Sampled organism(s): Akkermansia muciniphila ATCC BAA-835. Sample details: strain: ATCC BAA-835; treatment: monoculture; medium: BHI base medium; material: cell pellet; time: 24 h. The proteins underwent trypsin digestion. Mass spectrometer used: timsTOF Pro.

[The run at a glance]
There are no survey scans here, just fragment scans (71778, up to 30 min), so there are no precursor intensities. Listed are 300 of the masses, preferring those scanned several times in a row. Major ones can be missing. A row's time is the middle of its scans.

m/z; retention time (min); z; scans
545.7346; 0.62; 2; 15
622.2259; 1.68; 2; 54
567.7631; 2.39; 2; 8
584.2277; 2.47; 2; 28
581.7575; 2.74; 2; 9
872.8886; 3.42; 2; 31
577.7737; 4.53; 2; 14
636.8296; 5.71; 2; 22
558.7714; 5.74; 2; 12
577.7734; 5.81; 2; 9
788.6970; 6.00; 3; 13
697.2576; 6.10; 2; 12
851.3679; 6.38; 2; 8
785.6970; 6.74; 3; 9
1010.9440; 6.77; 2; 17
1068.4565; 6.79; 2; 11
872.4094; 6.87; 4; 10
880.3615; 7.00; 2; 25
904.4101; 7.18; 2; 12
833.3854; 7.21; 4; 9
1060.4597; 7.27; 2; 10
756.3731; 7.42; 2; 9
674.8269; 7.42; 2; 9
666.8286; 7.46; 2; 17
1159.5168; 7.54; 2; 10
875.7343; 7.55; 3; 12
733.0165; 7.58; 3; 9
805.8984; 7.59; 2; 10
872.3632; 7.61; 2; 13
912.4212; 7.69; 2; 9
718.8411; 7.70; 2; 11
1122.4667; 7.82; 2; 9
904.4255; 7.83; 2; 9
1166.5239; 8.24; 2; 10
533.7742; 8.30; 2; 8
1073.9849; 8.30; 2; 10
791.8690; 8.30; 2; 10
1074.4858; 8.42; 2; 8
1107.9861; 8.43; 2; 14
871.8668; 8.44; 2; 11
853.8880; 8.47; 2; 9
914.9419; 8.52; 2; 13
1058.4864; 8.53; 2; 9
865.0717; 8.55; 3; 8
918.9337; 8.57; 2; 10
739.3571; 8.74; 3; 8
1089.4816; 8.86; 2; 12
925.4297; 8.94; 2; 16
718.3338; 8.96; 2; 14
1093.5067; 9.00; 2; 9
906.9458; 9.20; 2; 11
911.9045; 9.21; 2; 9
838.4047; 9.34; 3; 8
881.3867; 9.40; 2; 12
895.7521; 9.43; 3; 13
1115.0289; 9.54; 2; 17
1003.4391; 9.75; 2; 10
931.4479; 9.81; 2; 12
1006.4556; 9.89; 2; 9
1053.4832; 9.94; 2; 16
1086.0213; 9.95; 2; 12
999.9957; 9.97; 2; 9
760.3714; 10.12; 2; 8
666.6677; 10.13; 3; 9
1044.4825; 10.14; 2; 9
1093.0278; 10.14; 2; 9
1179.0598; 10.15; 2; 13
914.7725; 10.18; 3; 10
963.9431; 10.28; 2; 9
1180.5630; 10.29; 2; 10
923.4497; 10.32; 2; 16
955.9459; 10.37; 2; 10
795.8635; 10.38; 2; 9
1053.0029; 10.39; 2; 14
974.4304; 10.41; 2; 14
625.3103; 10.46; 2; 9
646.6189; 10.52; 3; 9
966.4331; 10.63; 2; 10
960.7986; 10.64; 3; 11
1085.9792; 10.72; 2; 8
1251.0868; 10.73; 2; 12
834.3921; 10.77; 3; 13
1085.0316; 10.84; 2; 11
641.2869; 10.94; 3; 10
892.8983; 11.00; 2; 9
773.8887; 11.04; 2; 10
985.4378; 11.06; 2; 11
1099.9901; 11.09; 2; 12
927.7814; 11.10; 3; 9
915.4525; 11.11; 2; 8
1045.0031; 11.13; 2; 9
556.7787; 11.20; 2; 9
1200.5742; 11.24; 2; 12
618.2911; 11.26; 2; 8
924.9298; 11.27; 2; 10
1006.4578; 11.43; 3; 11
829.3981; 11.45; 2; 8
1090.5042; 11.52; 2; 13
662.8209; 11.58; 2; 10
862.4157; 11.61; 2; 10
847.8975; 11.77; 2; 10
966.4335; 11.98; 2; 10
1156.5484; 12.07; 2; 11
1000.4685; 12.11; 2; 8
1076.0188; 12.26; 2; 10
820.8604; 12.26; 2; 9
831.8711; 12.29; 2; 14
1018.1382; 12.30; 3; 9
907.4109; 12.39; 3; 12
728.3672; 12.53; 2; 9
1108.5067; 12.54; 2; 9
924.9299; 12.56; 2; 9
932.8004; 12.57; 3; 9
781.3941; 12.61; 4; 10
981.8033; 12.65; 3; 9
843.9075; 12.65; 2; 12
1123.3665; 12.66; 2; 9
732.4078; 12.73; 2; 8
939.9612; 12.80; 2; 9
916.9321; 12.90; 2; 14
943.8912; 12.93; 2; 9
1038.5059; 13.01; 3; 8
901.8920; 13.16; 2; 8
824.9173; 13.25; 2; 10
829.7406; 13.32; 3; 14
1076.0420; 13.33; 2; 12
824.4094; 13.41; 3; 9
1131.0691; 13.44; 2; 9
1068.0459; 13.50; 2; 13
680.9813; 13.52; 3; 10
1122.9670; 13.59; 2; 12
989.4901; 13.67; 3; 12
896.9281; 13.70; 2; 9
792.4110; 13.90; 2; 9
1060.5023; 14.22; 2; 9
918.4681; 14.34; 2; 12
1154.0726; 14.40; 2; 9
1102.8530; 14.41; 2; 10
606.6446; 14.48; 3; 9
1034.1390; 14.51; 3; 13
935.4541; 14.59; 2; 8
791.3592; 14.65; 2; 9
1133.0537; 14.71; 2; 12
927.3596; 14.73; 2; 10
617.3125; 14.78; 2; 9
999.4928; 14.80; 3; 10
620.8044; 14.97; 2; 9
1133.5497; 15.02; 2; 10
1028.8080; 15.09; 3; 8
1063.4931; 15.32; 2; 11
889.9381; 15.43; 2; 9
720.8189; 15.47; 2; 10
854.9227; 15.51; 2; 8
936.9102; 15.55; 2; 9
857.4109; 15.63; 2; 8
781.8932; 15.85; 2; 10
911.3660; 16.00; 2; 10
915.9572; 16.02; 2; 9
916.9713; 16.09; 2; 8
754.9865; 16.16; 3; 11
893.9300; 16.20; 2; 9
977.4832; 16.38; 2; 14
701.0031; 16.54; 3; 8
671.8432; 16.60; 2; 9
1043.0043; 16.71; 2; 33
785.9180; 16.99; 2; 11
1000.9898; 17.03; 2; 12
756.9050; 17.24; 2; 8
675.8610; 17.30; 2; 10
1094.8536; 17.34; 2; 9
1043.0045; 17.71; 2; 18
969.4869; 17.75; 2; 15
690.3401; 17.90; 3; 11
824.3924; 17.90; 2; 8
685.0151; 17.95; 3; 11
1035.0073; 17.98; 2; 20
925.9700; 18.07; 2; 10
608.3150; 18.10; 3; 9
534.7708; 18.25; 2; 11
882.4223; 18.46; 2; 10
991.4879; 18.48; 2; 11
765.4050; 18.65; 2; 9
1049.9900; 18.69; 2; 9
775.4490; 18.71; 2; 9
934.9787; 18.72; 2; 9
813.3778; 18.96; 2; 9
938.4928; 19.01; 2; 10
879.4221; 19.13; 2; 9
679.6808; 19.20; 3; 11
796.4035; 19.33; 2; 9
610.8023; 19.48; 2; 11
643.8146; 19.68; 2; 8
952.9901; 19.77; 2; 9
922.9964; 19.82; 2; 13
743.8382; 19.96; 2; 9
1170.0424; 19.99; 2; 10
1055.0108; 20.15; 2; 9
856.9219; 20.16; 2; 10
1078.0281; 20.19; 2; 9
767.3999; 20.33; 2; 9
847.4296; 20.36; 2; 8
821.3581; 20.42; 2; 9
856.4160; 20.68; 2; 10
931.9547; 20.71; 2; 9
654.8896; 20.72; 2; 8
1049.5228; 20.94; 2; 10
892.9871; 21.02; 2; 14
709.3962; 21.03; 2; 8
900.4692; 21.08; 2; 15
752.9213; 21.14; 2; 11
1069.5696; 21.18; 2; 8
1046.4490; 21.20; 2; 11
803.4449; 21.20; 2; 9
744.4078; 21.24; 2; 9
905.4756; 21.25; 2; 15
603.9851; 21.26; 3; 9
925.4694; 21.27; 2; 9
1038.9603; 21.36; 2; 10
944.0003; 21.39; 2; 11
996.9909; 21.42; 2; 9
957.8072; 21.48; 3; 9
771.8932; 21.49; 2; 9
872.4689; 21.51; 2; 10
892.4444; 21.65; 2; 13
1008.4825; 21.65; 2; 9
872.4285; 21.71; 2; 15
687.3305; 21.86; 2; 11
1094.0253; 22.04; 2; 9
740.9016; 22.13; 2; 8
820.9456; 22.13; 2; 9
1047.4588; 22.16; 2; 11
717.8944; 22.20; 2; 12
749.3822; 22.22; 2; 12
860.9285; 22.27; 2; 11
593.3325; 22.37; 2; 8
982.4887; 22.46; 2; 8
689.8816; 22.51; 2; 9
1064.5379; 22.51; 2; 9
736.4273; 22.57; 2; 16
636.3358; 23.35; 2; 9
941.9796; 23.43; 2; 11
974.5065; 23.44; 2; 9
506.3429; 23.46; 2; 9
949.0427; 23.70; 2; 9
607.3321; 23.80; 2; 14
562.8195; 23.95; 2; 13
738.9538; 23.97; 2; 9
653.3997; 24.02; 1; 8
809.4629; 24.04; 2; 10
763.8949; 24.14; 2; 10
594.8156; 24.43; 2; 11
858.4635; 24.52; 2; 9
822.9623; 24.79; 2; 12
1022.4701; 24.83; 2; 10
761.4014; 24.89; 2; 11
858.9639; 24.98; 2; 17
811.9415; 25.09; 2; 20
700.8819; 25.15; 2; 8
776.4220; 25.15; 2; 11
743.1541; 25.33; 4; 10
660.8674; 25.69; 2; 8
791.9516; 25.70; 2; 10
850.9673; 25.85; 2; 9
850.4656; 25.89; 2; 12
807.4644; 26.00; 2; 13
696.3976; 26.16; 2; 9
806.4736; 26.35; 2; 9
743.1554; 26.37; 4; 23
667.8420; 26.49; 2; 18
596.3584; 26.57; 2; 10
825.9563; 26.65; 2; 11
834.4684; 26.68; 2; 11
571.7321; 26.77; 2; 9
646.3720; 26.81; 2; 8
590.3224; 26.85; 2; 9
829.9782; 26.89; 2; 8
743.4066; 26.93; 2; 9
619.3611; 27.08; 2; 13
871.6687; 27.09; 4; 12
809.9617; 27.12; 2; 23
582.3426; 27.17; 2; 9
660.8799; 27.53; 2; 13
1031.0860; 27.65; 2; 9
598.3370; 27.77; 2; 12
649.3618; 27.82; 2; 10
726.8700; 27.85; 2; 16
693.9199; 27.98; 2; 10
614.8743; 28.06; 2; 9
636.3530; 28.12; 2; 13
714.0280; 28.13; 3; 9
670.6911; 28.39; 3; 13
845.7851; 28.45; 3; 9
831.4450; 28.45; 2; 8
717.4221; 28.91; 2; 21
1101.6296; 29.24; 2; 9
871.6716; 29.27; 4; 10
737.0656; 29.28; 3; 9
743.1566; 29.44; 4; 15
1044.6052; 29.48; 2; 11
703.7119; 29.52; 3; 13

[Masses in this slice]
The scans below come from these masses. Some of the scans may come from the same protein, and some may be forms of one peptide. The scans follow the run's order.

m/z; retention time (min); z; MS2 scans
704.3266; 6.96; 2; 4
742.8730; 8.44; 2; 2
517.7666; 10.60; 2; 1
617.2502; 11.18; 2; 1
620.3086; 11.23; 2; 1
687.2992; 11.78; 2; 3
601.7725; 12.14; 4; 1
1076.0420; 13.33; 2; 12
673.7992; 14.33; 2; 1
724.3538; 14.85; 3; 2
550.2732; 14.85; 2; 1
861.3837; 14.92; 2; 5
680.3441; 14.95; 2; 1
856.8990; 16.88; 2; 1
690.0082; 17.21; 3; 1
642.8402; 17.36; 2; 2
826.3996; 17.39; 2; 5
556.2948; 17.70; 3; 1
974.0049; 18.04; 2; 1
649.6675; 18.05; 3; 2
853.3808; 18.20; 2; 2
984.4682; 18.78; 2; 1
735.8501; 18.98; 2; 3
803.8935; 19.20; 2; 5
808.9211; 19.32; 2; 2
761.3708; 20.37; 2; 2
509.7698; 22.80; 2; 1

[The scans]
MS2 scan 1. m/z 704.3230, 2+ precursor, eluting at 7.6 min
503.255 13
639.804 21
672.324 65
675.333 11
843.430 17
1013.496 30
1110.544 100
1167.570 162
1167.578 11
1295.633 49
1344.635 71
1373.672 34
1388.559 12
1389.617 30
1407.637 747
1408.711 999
Likeliest peptide: KM[Oxidation]EEELEQAER, weak, 60%
Peak annotations: 503.255: y4+, 672.324: parent-CH4SO++, 1407.637: parent+

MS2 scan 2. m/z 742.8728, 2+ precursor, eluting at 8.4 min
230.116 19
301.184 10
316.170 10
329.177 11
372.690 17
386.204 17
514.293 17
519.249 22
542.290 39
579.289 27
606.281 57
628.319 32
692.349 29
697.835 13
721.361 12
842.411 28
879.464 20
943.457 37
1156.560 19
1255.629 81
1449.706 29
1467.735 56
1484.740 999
Likeliest peptide: TQVGGVTVHSGGTER, very strong, 99%
Peak annotations: 230.116: b2+, 301.184: a3+, 329.177: b3+, 386.204: b4+, 514.293: a6+, 519.249: y5+, 542.290: b6+, 606.281: y6+, 628.319: y13++, 692.349: y14++, 842.411: y8+, 879.464: b9+, 943.457: y9+, 1156.560: y12+, 1255.629: y13+, 1484.740: parent+

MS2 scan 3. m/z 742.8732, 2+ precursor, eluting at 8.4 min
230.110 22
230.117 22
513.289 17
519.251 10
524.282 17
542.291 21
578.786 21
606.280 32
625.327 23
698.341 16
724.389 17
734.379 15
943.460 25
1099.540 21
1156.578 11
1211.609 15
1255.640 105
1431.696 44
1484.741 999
Same precursor as scan 2 and at about the same time. Recurring here: scan 2's b2+, b6+, y5+, y6+, y9+, y12+ and y13+.
Likeliest peptide: TQVGGVTVHSGGTER, strong, 90%
Peak annotations: 230.117: b2+, 519.251: y5+, 524.282: b6-H2O+, 542.291: b6+, 578.786: y12++, 606.280: y6+, 625.327: b7-H2O+, 724.389: b8-H2O+, 943.460: y9+, 1099.540: y11+, 1156.578: y12+, 1255.640: y13+, 1484.741: parent+

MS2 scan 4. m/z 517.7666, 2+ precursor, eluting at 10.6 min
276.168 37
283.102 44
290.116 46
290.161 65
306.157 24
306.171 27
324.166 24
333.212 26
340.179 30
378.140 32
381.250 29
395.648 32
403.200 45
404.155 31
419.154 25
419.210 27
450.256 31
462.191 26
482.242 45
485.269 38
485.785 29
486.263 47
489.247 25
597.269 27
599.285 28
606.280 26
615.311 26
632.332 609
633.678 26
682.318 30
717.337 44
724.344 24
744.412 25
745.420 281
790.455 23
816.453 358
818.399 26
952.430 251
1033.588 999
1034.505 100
Likeliest peptide: AM[Oxidation]AILTENR, very strong, 99%
Peak annotations: 290.116: b3+, 403.200: b4+, 482.242: y8++, 615.311: y5-NH3+, 632.332: y5+, 745.420: y6+, 816.453: y7+

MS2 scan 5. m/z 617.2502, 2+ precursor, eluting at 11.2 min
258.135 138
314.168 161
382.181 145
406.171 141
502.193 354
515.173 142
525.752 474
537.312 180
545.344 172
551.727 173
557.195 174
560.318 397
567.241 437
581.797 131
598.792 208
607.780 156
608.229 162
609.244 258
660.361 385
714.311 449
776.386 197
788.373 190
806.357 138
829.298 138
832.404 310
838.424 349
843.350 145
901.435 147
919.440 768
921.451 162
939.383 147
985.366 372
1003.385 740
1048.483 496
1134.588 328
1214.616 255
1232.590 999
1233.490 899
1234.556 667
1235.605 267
Likeliest peptide: MVC[Carbamidomethyl]EFGM[Oxidation]SEK, very strong, 99%
Peak annotations: 502.193: y8++, 551.727: y9++, 567.241: y5+, 714.311: y6+, 843.350: y7+, 939.383: y8-CH4SO+, 985.366: y8-H2O+, 1003.385: y8+, 1233.490: parent+
Another precursor seems to contribute: ALESGDTSSLPR/2 at m/z 616.81, with 314.168: b3+, 660.361: y6+, 919.440: y9+, 1048.483: y10+

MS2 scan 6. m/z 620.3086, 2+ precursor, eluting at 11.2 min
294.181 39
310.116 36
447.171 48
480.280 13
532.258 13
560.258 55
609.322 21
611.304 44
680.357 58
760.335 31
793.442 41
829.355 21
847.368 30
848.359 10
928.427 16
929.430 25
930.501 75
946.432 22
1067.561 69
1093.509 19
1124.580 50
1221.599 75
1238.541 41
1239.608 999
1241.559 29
Likeliest peptide: DGHHIAESVFK, very strong, 99%
Peak annotations: 294.181: y2+, 310.116: b3+, 447.171: b4+, 480.280: y4+, 532.258: a5+, 560.258: b5+, 609.322: y5+, 611.304: parent-H2O++, 680.357: y6+, 760.335: b7+, 793.442: y7+, 829.355: b8-H2O+, 847.368: b8+, 928.427: b9-H2O+, 930.501: y8+, 946.432: b9+, 1067.561: y9+, 1093.509: b10+, 1124.580: y10+, 1239.608: parent+

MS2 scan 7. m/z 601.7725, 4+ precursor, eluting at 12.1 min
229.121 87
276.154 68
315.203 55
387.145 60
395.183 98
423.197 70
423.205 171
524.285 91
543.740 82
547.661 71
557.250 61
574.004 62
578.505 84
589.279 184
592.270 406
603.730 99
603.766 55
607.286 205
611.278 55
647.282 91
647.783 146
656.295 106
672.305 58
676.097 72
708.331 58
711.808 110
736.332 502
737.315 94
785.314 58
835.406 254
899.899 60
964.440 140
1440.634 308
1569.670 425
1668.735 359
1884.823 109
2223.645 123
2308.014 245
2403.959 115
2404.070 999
Likeliest peptide: PPPMPSEVEEQPGKDDSGHNEK, very strong, 99%
Peak annotations: 276.154: y2+, 395.183: y11+++, 423.205: b4+, 543.740: y10++, 589.279: b6-H2O+, 592.270: y11++, 607.286: b6+, 647.282: y12-H2O++, 647.783: y12-NH3++, 656.295: y12++, 672.305: b19+++, 708.331: a7+, 711.808: y13-H2O++, 736.332: b7+, 737.315: y20+++, 835.406: b8+, 964.440: b9+, 1440.634: y13+, 1569.670: y14+, 1668.735: y15+, 1884.823: y17+, 2404.070: parent+

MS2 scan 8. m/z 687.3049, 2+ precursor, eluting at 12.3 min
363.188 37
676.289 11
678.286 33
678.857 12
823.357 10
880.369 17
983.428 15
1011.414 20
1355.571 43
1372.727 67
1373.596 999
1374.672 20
Likeliest peptide: RMVC[Carbamidomethyl]EFGMSEK, strong, 90%
Peak annotations: 363.188: y3+, 676.289: b5+, 678.286: parent-H2O++, 823.357: b6+, 880.369: b7+, 983.428: a8+, 1011.414: b8+, 1373.596: parent+

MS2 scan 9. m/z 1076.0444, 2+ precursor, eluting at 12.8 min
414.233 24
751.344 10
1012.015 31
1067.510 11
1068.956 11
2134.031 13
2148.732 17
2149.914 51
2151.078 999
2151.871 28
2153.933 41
Likeliest peptide: no reliable match

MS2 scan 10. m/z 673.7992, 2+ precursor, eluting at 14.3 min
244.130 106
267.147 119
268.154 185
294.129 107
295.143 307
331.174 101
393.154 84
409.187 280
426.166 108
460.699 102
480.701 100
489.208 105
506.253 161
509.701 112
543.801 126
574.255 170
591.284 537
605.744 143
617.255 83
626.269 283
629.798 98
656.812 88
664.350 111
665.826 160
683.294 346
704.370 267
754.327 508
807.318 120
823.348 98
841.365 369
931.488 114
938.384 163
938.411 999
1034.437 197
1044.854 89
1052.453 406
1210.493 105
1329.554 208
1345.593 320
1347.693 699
Likeliest peptide: FFNPSAGYGC[Carbamidomethyl]AR, very strong, 99%
Peak annotations: 267.147: a2+, 295.143: b2+, 409.187: b3+, 489.208: b4-NH3+, 626.269: y5+, 683.294: y6+, 754.327: y7+, 823.348: y8-H2O+, 841.365: y8+, 938.411: y9+, 1034.437: y10-H2O+, 1052.453: y10+

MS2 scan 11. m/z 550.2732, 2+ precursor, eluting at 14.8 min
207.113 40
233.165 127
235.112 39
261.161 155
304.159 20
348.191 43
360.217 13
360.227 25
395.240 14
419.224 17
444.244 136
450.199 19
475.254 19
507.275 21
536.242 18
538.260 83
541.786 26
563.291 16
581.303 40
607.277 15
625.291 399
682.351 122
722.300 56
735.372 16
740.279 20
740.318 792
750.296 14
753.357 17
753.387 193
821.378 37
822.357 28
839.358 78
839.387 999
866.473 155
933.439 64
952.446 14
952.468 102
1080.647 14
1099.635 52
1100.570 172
Likeliest peptide: FLVDSAYER, very strong, 99%
Peak annotations: 233.165: a2+, 261.161: b2+, 304.159: y2+, 360.227: b3+, 450.199: y3-NH3+, 475.254: b4+, 538.260: y4+, 607.277: y5-H2O+, 625.291: y5+, 740.318: y6+, 821.378: y7-H2O+, 822.357: y7-NH3+, 839.387: y7+, 952.468: y8+

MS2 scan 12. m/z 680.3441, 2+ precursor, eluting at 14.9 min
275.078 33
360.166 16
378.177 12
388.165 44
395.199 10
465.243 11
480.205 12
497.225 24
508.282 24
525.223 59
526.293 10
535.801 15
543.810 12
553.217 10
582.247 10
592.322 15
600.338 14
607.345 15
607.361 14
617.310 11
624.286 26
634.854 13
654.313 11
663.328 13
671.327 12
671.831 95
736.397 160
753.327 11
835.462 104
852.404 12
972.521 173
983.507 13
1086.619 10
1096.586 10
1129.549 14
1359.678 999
Likeliest peptide: C[Carbamidomethyl]NLHVEVLYGR, very strong, 99%
Peak annotations: 275.078: b2+, 360.166: a3+, 378.177: y3-NH3+, 388.165: b3+, 395.199: y3+, 465.243: internal-HVEV, 497.225: a4+, 508.282: y4+, 525.223: b4+, 600.338: y10++, 607.361: y5+, 624.286: b5+, 671.327: parent-H2O++, 671.831: parent-NH3++, 736.397: y6+, 753.327: b6+, 835.462: y7+, 852.404: b7+, 972.521: y8+, 1359.678: parent+

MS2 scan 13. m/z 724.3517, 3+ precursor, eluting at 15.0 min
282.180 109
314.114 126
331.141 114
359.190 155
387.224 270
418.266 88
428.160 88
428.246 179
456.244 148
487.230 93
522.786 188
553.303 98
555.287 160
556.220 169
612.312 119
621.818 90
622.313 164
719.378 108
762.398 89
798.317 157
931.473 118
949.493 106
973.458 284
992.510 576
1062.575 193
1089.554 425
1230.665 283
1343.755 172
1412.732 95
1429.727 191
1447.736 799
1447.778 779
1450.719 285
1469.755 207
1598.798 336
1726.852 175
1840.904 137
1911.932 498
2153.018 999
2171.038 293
Likeliest peptide: QMAGGQEGGIGVLSTDHDASLK, strong, 90%
Peak annotations: 314.114: b3-NH3+, 331.141: b3+, 418.266: y4+, 428.160: b5-NH3+, 487.230: y9++, 556.220: b6-NH3+, 621.818: y12++, 798.317: b9-H2O+, 973.458: y9+, 1412.732: y14+, 1469.755: y15+, 1598.798: y16+, 1726.852: y17+, 1840.904: y19+, 1911.932: y20+, 2171.038: parent+

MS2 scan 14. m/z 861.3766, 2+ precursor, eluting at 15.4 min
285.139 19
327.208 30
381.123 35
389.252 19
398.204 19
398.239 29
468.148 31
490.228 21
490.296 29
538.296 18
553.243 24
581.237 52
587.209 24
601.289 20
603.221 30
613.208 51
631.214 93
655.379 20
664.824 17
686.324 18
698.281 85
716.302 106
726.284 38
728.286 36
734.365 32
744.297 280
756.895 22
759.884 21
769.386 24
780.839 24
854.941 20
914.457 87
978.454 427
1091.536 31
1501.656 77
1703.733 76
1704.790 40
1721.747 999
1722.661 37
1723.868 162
Likeliest peptide: YGC[Carbamidomethyl]SYLPM[Oxidation]DETLTR, very strong, 99%
Peak annotations: 381.123: b3+, 389.252: y3+, 468.148: b4+, 490.296: y4+, 603.221: a5+, 613.208: b5-H2O+, 631.214: b5+, 716.302: a6+, 726.284: b6-H2O+, 734.365: y6+, 744.297: b6+, 914.457: y8-CH4SO+, 978.454: y8+, 1091.536: y9+, 1501.656: y12+, 1721.747: parent+

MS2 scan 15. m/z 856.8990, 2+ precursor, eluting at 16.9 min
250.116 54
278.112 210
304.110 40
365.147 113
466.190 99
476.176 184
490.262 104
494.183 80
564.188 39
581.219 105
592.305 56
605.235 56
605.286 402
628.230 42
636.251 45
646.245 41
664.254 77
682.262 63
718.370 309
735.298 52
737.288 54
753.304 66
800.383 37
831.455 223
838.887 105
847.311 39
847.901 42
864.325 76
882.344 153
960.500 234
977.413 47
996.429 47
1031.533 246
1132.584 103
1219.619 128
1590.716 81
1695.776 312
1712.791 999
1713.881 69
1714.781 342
Likeliest peptide: NYSESTAELIDSEVR, very strong, 99%
Peak annotations: 250.116: a2+, 278.112: b2+, 365.147: b3+, 466.190: a4+, 476.176: b4-H2O+, 490.262: y4+, 494.183: b4+, 564.188: b5-NH3+, 581.219: b5+, 605.286: y5+, 664.254: b6-H2O+, 682.262: b6+, 718.370: y6+, 735.298: b7-H2O+, 753.304: b7+, 831.455: y7+, 847.901: parent-H2O++, 864.325: b8-H2O+, 882.344: b8+, 960.500: y8+, 977.413: b9-H2O+, 1031.533: y9+, 1132.584: y10+, 1219.619: y11+, 1712.791: parent+

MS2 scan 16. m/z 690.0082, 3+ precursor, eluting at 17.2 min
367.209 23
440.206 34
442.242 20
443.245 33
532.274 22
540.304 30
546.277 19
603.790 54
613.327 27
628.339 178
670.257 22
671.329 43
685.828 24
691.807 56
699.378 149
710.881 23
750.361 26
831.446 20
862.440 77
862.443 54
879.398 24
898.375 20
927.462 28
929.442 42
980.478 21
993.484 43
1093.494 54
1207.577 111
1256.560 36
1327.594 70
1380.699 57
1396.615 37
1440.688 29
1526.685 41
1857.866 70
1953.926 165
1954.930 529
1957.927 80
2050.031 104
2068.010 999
Likeliest peptide: IPVDLHGMEVDYASVSAHK, strong, 90%
Peak annotations: 442.242: y4+, 546.277: b10++, 603.790: b11++, 628.339: y6+, 699.378: y7+, 862.443: y8+, 929.442: y17++, 1440.688: b13+, 1857.866: y17+, 1954.930: y18+, 2068.010: parent+

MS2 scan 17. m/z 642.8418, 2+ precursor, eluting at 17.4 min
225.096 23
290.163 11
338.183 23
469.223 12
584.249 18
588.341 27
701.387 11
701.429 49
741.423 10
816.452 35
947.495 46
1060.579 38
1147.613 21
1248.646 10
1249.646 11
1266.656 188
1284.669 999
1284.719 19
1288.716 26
Likeliest peptide: HSLMDLTLQAR, very strong, 99%
Peak annotations: 225.096: b2+, 338.183: b3+, 469.223: b4+, 584.249: b5+, 588.341: y5+, 701.429: y6+, 816.452: y7+, 947.495: y8+, 1060.579: y9+, 1147.613: y10+, 1284.669: parent+

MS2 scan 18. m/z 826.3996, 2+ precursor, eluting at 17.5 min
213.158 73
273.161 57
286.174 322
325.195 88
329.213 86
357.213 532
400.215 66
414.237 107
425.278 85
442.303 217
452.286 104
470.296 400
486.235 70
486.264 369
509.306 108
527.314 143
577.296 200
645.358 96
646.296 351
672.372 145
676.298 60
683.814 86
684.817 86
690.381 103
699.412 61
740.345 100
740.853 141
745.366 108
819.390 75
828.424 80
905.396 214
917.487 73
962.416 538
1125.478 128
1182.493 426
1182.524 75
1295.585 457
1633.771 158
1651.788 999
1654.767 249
Likeliest peptide: TALALGYGC[Carbamidomethyl]VC[Carbamidomethyl]PVDR, very strong, 99%
Peak annotations: 286.174: b3+, 357.213: b4+, 442.303: a5+, 452.286: b5-H2O+, 470.296: b5+, 486.264: y4+, 509.306: b6-H2O+, 527.314: b6+, 646.296: y5+, 672.372: b7-H2O+, 683.814: y12++, 690.381: b7+, 745.366: y6+, 905.396: y7+, 962.416: y8+, 1125.478: y9+, 1182.493: y10+, 1295.585: y11+, 1651.788: parent+

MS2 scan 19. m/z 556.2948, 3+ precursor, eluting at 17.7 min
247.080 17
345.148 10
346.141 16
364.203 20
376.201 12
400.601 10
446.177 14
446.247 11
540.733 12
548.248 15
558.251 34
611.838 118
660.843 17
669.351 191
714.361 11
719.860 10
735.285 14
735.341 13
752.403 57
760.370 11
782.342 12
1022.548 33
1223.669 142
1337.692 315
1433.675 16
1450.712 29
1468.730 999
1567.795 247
Likeliest peptide: VVMDLSNRPYVAFR, strong, 90%
Peak annotations: 346.141: internal-VMD, 376.201: y3-NH3+, 446.247: y7-NH3++, 611.838: y10++, 660.843: y11-NH3++, 669.351: y11++, 752.403: y6+, 1022.548: y8+, 1337.692: y11+, 1450.712: y12-H2O+, 1468.730: y12+, 1567.795: y13+

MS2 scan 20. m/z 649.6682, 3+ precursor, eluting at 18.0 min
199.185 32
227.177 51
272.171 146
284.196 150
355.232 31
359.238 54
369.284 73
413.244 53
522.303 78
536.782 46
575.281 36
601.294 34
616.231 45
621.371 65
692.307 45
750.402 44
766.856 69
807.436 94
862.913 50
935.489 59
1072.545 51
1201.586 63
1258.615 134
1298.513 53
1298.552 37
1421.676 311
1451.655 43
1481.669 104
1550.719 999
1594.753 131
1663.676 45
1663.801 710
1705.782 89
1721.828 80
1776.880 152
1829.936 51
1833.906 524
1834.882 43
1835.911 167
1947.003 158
Likeliest peptide: LGLIEYGEHQGEVYIAR, very strong, 99%
Peak annotations: 284.196: b3+, 359.238: y3+, 522.303: y4+, 536.782: y9++, 601.294: y10++, 621.371: y5+, 750.402: y6+, 766.856: y13-H2O++, 807.436: y7+, 935.489: y8+, 1072.545: y9+, 1201.586: y10+, 1258.615: y11+, 1421.676: y12+, 1550.719: y13+, 1663.801: y14+, 1776.880: y15+, 1833.906: y16+

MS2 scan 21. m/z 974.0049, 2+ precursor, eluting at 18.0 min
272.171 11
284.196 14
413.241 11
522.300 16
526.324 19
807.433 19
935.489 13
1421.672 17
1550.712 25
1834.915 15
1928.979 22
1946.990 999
The same neutral mass as scan 20, in a different charge state and at about the same time. Shared peaks include scan 20's b3+, y4+, y7+, y8+, y12+ and y13+.
Likeliest peptide: LGLIEYGEHQGEVYIAR, strong, 90%
Peak annotations: 284.196: b3+, 522.300: y4+, 526.324: b5+, 807.433: y7+, 935.489: y8+, 1421.672: y12+, 1550.712: y13+, 1946.990: parent+

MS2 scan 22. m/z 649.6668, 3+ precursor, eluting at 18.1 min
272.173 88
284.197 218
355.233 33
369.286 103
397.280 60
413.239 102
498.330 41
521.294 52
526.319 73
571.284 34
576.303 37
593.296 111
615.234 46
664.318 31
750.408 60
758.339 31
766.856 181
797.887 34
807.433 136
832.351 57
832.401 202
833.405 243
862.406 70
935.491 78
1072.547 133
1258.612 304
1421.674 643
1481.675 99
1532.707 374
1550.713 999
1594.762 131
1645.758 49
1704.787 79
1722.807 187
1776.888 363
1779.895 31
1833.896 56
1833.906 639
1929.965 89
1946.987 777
Same precursor as scan 20 and at about the same time. The peaks in common include scan 20's y7+, y8+, y9+, y11+, y12+, y13+, y15+ and y16+.
Likeliest peptide: LGLIEYGEHQGEVYIAR, very strong, 99%
Peak annotations: 284.197: b3+, 369.286: a4+, 397.280: b4+, 413.239: internal-GLIE, 498.330: a5+, 526.319: b5+, 750.408: y6+, 766.856: y13-H2O++, 807.433: y7+, 832.401: y14++, 935.491: y8+, 1072.547: y9+, 1258.612: y11+, 1421.674: y12+, 1532.707: y13-H2O+, 1550.713: y13+, 1776.888: y15+, 1833.906: y16+, 1946.987: parent+

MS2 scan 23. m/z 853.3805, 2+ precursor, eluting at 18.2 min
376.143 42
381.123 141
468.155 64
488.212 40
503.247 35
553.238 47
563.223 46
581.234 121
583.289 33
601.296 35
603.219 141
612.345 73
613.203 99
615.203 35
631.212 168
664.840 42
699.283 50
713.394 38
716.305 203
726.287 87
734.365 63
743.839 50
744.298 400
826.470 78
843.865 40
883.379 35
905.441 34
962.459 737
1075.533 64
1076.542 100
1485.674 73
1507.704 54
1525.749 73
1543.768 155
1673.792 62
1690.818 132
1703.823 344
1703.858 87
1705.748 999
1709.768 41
Against scan 14, the neutral mass is about 15.99 Da lighter. Recurring here: scan 14's b3+, b4+, b5+, b6+ and y6+. Moved by the same mass: scan 14's y8+ to 962.459, y9+ to 1075.533, y12+ to 1485.674.
Likeliest peptide: YGC[Carbamidomethyl]SYLPMDETLTR, strong, 90%
Peak annotations: 381.123: b3+, 468.155: b4+, 603.219: a5+, 613.203: b5-H2O+, 631.212: b5+, 716.305: a6+, 726.287: b6-H2O+, 734.365: y6+, 744.298: b6+, 962.459: y8+, 1075.533: y9+, 1485.674: y12+, 1705.748: parent+

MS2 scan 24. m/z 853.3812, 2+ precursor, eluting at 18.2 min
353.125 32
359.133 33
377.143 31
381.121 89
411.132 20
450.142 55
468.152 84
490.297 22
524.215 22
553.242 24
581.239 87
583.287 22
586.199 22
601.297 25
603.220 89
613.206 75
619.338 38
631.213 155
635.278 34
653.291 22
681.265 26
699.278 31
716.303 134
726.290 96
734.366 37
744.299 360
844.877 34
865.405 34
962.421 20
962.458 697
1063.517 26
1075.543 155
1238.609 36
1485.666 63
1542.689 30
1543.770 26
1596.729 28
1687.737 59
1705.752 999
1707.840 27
Same precursor as scan 23 and at about the same time. Recurring here: scan 23's b3+, b4+, b5+, b6+, y6+, y8+, y9+ and y12+.
Likeliest peptide: YGC[Carbamidomethyl]SYLPMDETLTR, very strong, 99%
Peak annotations: 353.125: a3+, 381.121: b3+, 411.132: internal-C[Carbamidomethyl]SY, 450.142: b4-H2O+, 468.152: b4+, 490.297: y4+, 524.215: internal-C[Carbamidomethyl]SYL, 603.220: a5+, 613.206: b5-H2O+, 619.338: y5+, 631.213: b5+, 716.303: a6+, 726.290: b6-H2O+, 734.366: y6+, 744.299: b6+, 865.405: y7+, 962.458: y8+, 1075.543: y9+, 1238.609: y10+, 1485.666: y12+, 1542.689: y13+, 1705.752: parent+

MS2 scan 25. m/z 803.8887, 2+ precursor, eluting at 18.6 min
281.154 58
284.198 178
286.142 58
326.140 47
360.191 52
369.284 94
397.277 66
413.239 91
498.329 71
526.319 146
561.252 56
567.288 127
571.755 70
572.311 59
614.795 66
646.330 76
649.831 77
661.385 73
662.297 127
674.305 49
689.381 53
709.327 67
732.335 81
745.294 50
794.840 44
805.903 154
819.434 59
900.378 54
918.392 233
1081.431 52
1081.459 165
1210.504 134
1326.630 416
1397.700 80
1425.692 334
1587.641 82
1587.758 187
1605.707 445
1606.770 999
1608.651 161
Relative to scan 22, the neutral mass is about 340.22 Da lighter. Shared peaks include that scan's b3+, b4+ and b5+. Moved by the same mass, divided by the ion's charge: scan 22's y9+ to 732.335 (y6+ here), y11+ to 918.392 (y8+ here), y12+ to 1081.459 (y9+ here), y13+ to 1210.504 (y10+ here), y14++ to 662.297 (y11++ here).
Likeliest peptide: LGLIEYGEHQGEVY, very strong, 99%
Peak annotations: 281.154: y2+, 284.198: b3+, 286.142: internal-GEV, 369.284: a4+, 397.277: b4+, 413.239: internal-GLIE, 498.329: a5+, 526.319: b5+, 662.297: y11++, 689.381: b6+, 732.335: y6+, 900.378: y8-H2O+, 918.392: y8+, 1081.459: y9+, 1210.504: y10+, 1326.630: b12+, 1397.700: a13+, 1425.692: b13+, 1606.770: parent+

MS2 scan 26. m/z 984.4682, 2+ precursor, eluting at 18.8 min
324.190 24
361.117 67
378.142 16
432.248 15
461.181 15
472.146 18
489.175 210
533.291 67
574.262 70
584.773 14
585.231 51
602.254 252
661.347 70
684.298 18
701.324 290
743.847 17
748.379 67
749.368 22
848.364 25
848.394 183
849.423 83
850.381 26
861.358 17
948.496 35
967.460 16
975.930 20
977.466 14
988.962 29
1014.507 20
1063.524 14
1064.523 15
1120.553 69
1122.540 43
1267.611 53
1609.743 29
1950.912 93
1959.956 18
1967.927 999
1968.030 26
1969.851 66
Likeliest peptide: C[Carbamidomethyl]AEQIVFGDVTSGATGDIK, very strong, 99%
Peak annotations: 361.117: b3+, 432.248: y4+, 461.181: a4+, 472.146: b4-NH3+, 489.175: b4+, 533.291: y5+, 574.262: a5+, 585.231: b5-NH3+, 602.254: b5+, 661.347: y7+, 684.298: b6-NH3+, 701.324: b6+, 748.379: y8+, 848.394: b7+, 849.423: y9+, 948.496: y10+, 1063.524: y11+, 1064.523: y11+ isotope, 1120.553: y12+, 1267.611: y13+, 1967.927: parent+

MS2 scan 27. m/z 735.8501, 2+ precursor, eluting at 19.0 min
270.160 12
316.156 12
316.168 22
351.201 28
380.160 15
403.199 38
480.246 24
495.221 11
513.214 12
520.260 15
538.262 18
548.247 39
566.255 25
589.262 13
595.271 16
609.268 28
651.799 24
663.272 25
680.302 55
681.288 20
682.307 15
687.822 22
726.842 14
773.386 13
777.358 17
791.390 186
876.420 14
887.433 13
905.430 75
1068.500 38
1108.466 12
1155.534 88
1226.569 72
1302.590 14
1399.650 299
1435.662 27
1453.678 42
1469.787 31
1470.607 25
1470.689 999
Likeliest peptide: APFSYNPVDEFGK, very strong, 99%
Peak annotations: 316.168: b3+, 351.201: y3+, 403.199: b4+, 480.246: y4+, 495.221: internal-PFSY, 538.262: a5+, 548.247: b5-H2O+, 566.255: b5+, 595.271: y5+, 609.268: internal-PFSYN, 651.799: y11++, 663.272: b6-NH3+, 680.302: b6+, 726.842: parent-H2O++, 773.386: y7-H2O+, 777.358: b7+, 791.390: y7+, 876.420: b8+, 887.433: y8-H2O+, 905.430: y8+, 1068.500: y9+, 1155.534: y10+, 1302.590: y11+, 1399.650: y12+, 1470.689: parent+

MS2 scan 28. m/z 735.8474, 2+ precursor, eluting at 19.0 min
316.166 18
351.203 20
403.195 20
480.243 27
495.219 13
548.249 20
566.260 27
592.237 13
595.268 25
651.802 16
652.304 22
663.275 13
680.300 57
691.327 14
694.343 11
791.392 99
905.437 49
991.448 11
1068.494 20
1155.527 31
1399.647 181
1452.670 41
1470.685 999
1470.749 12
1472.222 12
Same precursor as scan 27 and at about the same time. The peaks in common include that scan's y4+, y5+, y7+, y8+, y9+, y10+, y11++ and y12+.
Likeliest peptide: APFSYNPVDEFGK, very strong, 99%
Peak annotations: 316.166: b3+, 351.203: y3+, 403.195: b4+, 480.243: y4+, 495.219: internal-PFSY, 548.249: b5-H2O+, 566.260: b5+, 595.268: y5+, 651.802: y11++, 652.304: a6+, 663.275: b6-NH3+, 680.300: b6+, 691.327: y12-H2O++, 694.343: y6+, 791.392: y7+, 905.437: y8+, 991.448: b9+, 1068.494: y9+, 1155.527: y10+, 1399.647: y12+, 1470.685: parent+

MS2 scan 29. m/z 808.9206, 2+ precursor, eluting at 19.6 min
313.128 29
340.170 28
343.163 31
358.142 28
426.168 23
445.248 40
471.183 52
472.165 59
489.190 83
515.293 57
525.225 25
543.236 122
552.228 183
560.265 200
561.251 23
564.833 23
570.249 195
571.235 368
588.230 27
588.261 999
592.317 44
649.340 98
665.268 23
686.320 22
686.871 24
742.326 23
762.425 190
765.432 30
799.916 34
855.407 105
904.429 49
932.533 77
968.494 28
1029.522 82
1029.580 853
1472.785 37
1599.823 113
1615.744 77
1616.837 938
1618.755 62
Likeliest peptide: SGTENVPGIIGFGAAAR, very strong, 99%
Peak annotations: 445.248: y5+, 471.183: b5-H2O+, 472.165: b5-NH3+, 489.190: b5+, 515.293: y11++, 560.265: a6+, 564.833: y12++, 570.249: b6-H2O+, 571.235: b6-NH3+, 588.261: b6+, 592.317: y6+, 649.340: y7+, 742.326: b8+, 762.425: y8+, 799.916: parent-H2O++, 855.407: b9+, 932.533: y10+, 968.494: b10+, 1029.580: y11+, 1472.785: y15+, 1616.837: parent+

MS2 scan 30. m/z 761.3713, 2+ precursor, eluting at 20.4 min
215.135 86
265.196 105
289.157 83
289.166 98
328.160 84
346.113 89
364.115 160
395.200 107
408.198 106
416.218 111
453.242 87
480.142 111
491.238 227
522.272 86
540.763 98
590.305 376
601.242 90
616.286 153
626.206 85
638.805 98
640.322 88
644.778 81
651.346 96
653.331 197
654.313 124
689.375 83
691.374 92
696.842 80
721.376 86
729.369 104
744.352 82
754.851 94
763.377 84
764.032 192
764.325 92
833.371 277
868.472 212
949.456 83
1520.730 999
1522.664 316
Likeliest peptide: SEM[Oxidation]LDQLVVAMGGR, strong, 90%
Peak annotations: 289.166: y3+, 364.115: b3+, 491.238: y5+, 590.305: y6+, 653.331: y12++, 689.375: y7+, 729.369: parent-CH4SO++, 833.371: b7+

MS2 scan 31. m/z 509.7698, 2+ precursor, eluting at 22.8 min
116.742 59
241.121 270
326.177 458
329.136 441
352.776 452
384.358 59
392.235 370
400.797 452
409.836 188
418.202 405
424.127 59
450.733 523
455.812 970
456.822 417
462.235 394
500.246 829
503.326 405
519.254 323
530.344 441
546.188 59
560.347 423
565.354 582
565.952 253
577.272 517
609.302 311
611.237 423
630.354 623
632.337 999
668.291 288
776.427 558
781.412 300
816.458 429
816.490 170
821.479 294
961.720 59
Likeliest peptide: AMAILTENR, very strong, 98%
Peak annotations: 418.202: y3+, 519.254: y4+, 632.337: y5+, 816.458: y7+

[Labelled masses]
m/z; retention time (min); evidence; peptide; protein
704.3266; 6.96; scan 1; KM[Oxidation]EEELEQAER (uncertain); ftsH, if the peptide is right
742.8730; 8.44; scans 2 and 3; TQVGGVTVHSGGTER; cysteine desulfurase (B2UNT8)
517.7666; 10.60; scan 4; AM[Oxidation]AILTENR; ftsH
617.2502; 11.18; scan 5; MVC[Carbamidomethyl]EFGM[Oxidation]SEK; ftsH
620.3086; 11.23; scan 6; DGHHIAESVFK; hisB
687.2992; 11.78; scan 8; RMVC[Carbamidomethyl]EFGMSEK; ftsH
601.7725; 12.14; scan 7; PPPMPSEVEEQPGKDDSGHNEK; ftsH
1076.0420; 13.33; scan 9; unknown; -
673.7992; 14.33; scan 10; FFNPSAGYGC[Carbamidomethyl]AR; cysteine desulfurase (B2UNT8)
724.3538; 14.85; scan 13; QMAGGQEGGIGVLSTDHDASLK; cysteine desulfurase (B2UNT8)
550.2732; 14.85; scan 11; FLVDSAYER; ftsH
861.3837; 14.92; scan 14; YGC[Carbamidomethyl]SYLPM[Oxidation]DETLTR; hisB
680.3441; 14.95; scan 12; C[Carbamidomethyl]NLHVEVLYGR; hisB
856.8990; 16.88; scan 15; NYSESTAELIDSEVR; ftsH
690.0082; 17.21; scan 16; IPVDLHGMEVDYASVSAHK; cysteine desulfurase (B2UNT8)
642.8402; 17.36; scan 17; HSLMDLTLQAR; hisB
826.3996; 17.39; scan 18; TALALGYGC[Carbamidomethyl]VC[Carbamidomethyl]PVDR; cysteine desulfurase (B2UNT8)
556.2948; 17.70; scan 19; VVMDLSNRPYVAFR; hisB
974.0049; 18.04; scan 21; LGLIEYGEHQGEVYIAR; ftsH
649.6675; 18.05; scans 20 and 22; LGLIEYGEHQGEVYIAR; ftsH
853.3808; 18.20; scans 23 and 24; YGC[Carbamidomethyl]SYLPMDETLTR; hisB
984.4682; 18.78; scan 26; C[Carbamidomethyl]AEQIVFGDVTSGATGDIK; ftsH
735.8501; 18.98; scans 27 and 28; APFSYNPVDEFGK; ftsH
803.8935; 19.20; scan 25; LGLIEYGEHQGEVY; ftsH
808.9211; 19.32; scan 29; SGTENVPGIIGFGAAAR; cysteine desulfurase (B2UNT8)
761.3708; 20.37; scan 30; SEM[Oxidation]LDQLVVAMGGR; ftsH
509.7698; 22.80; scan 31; AMAILTENR; ftsH

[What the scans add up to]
- Scans 2, 3, 10, 13, 16, 18 and 29: 6 peptides of cysteine desulfurase (Amuc_0470, B2UNT8). These scans cover residues 28-39, 79-115, 175-193, 226-242 and 268-282 of its 384 residues.
- Scans 4, 5, 7, 8, 11, 15, 20, 21, 22, 25, 26, 27, 28, 30 and 31: 11 peptides of ATP-dependent zinc metalloprotease FtsH (ftsH, B2UMY1). These scans cover residues 601-633, 641-668, 676-708, 747-768 and 794-806 of its 812 residues. Scan 1 may belong here too.
- Scans 6, 12, 14, 17, 19, 23 and 24: 5 peptides of Imidazoleglycerol-phosphate dehydratase (hisB, B2UL23). These scans cover residues 46-56, 91-118 and 148-169 of its 196 residues.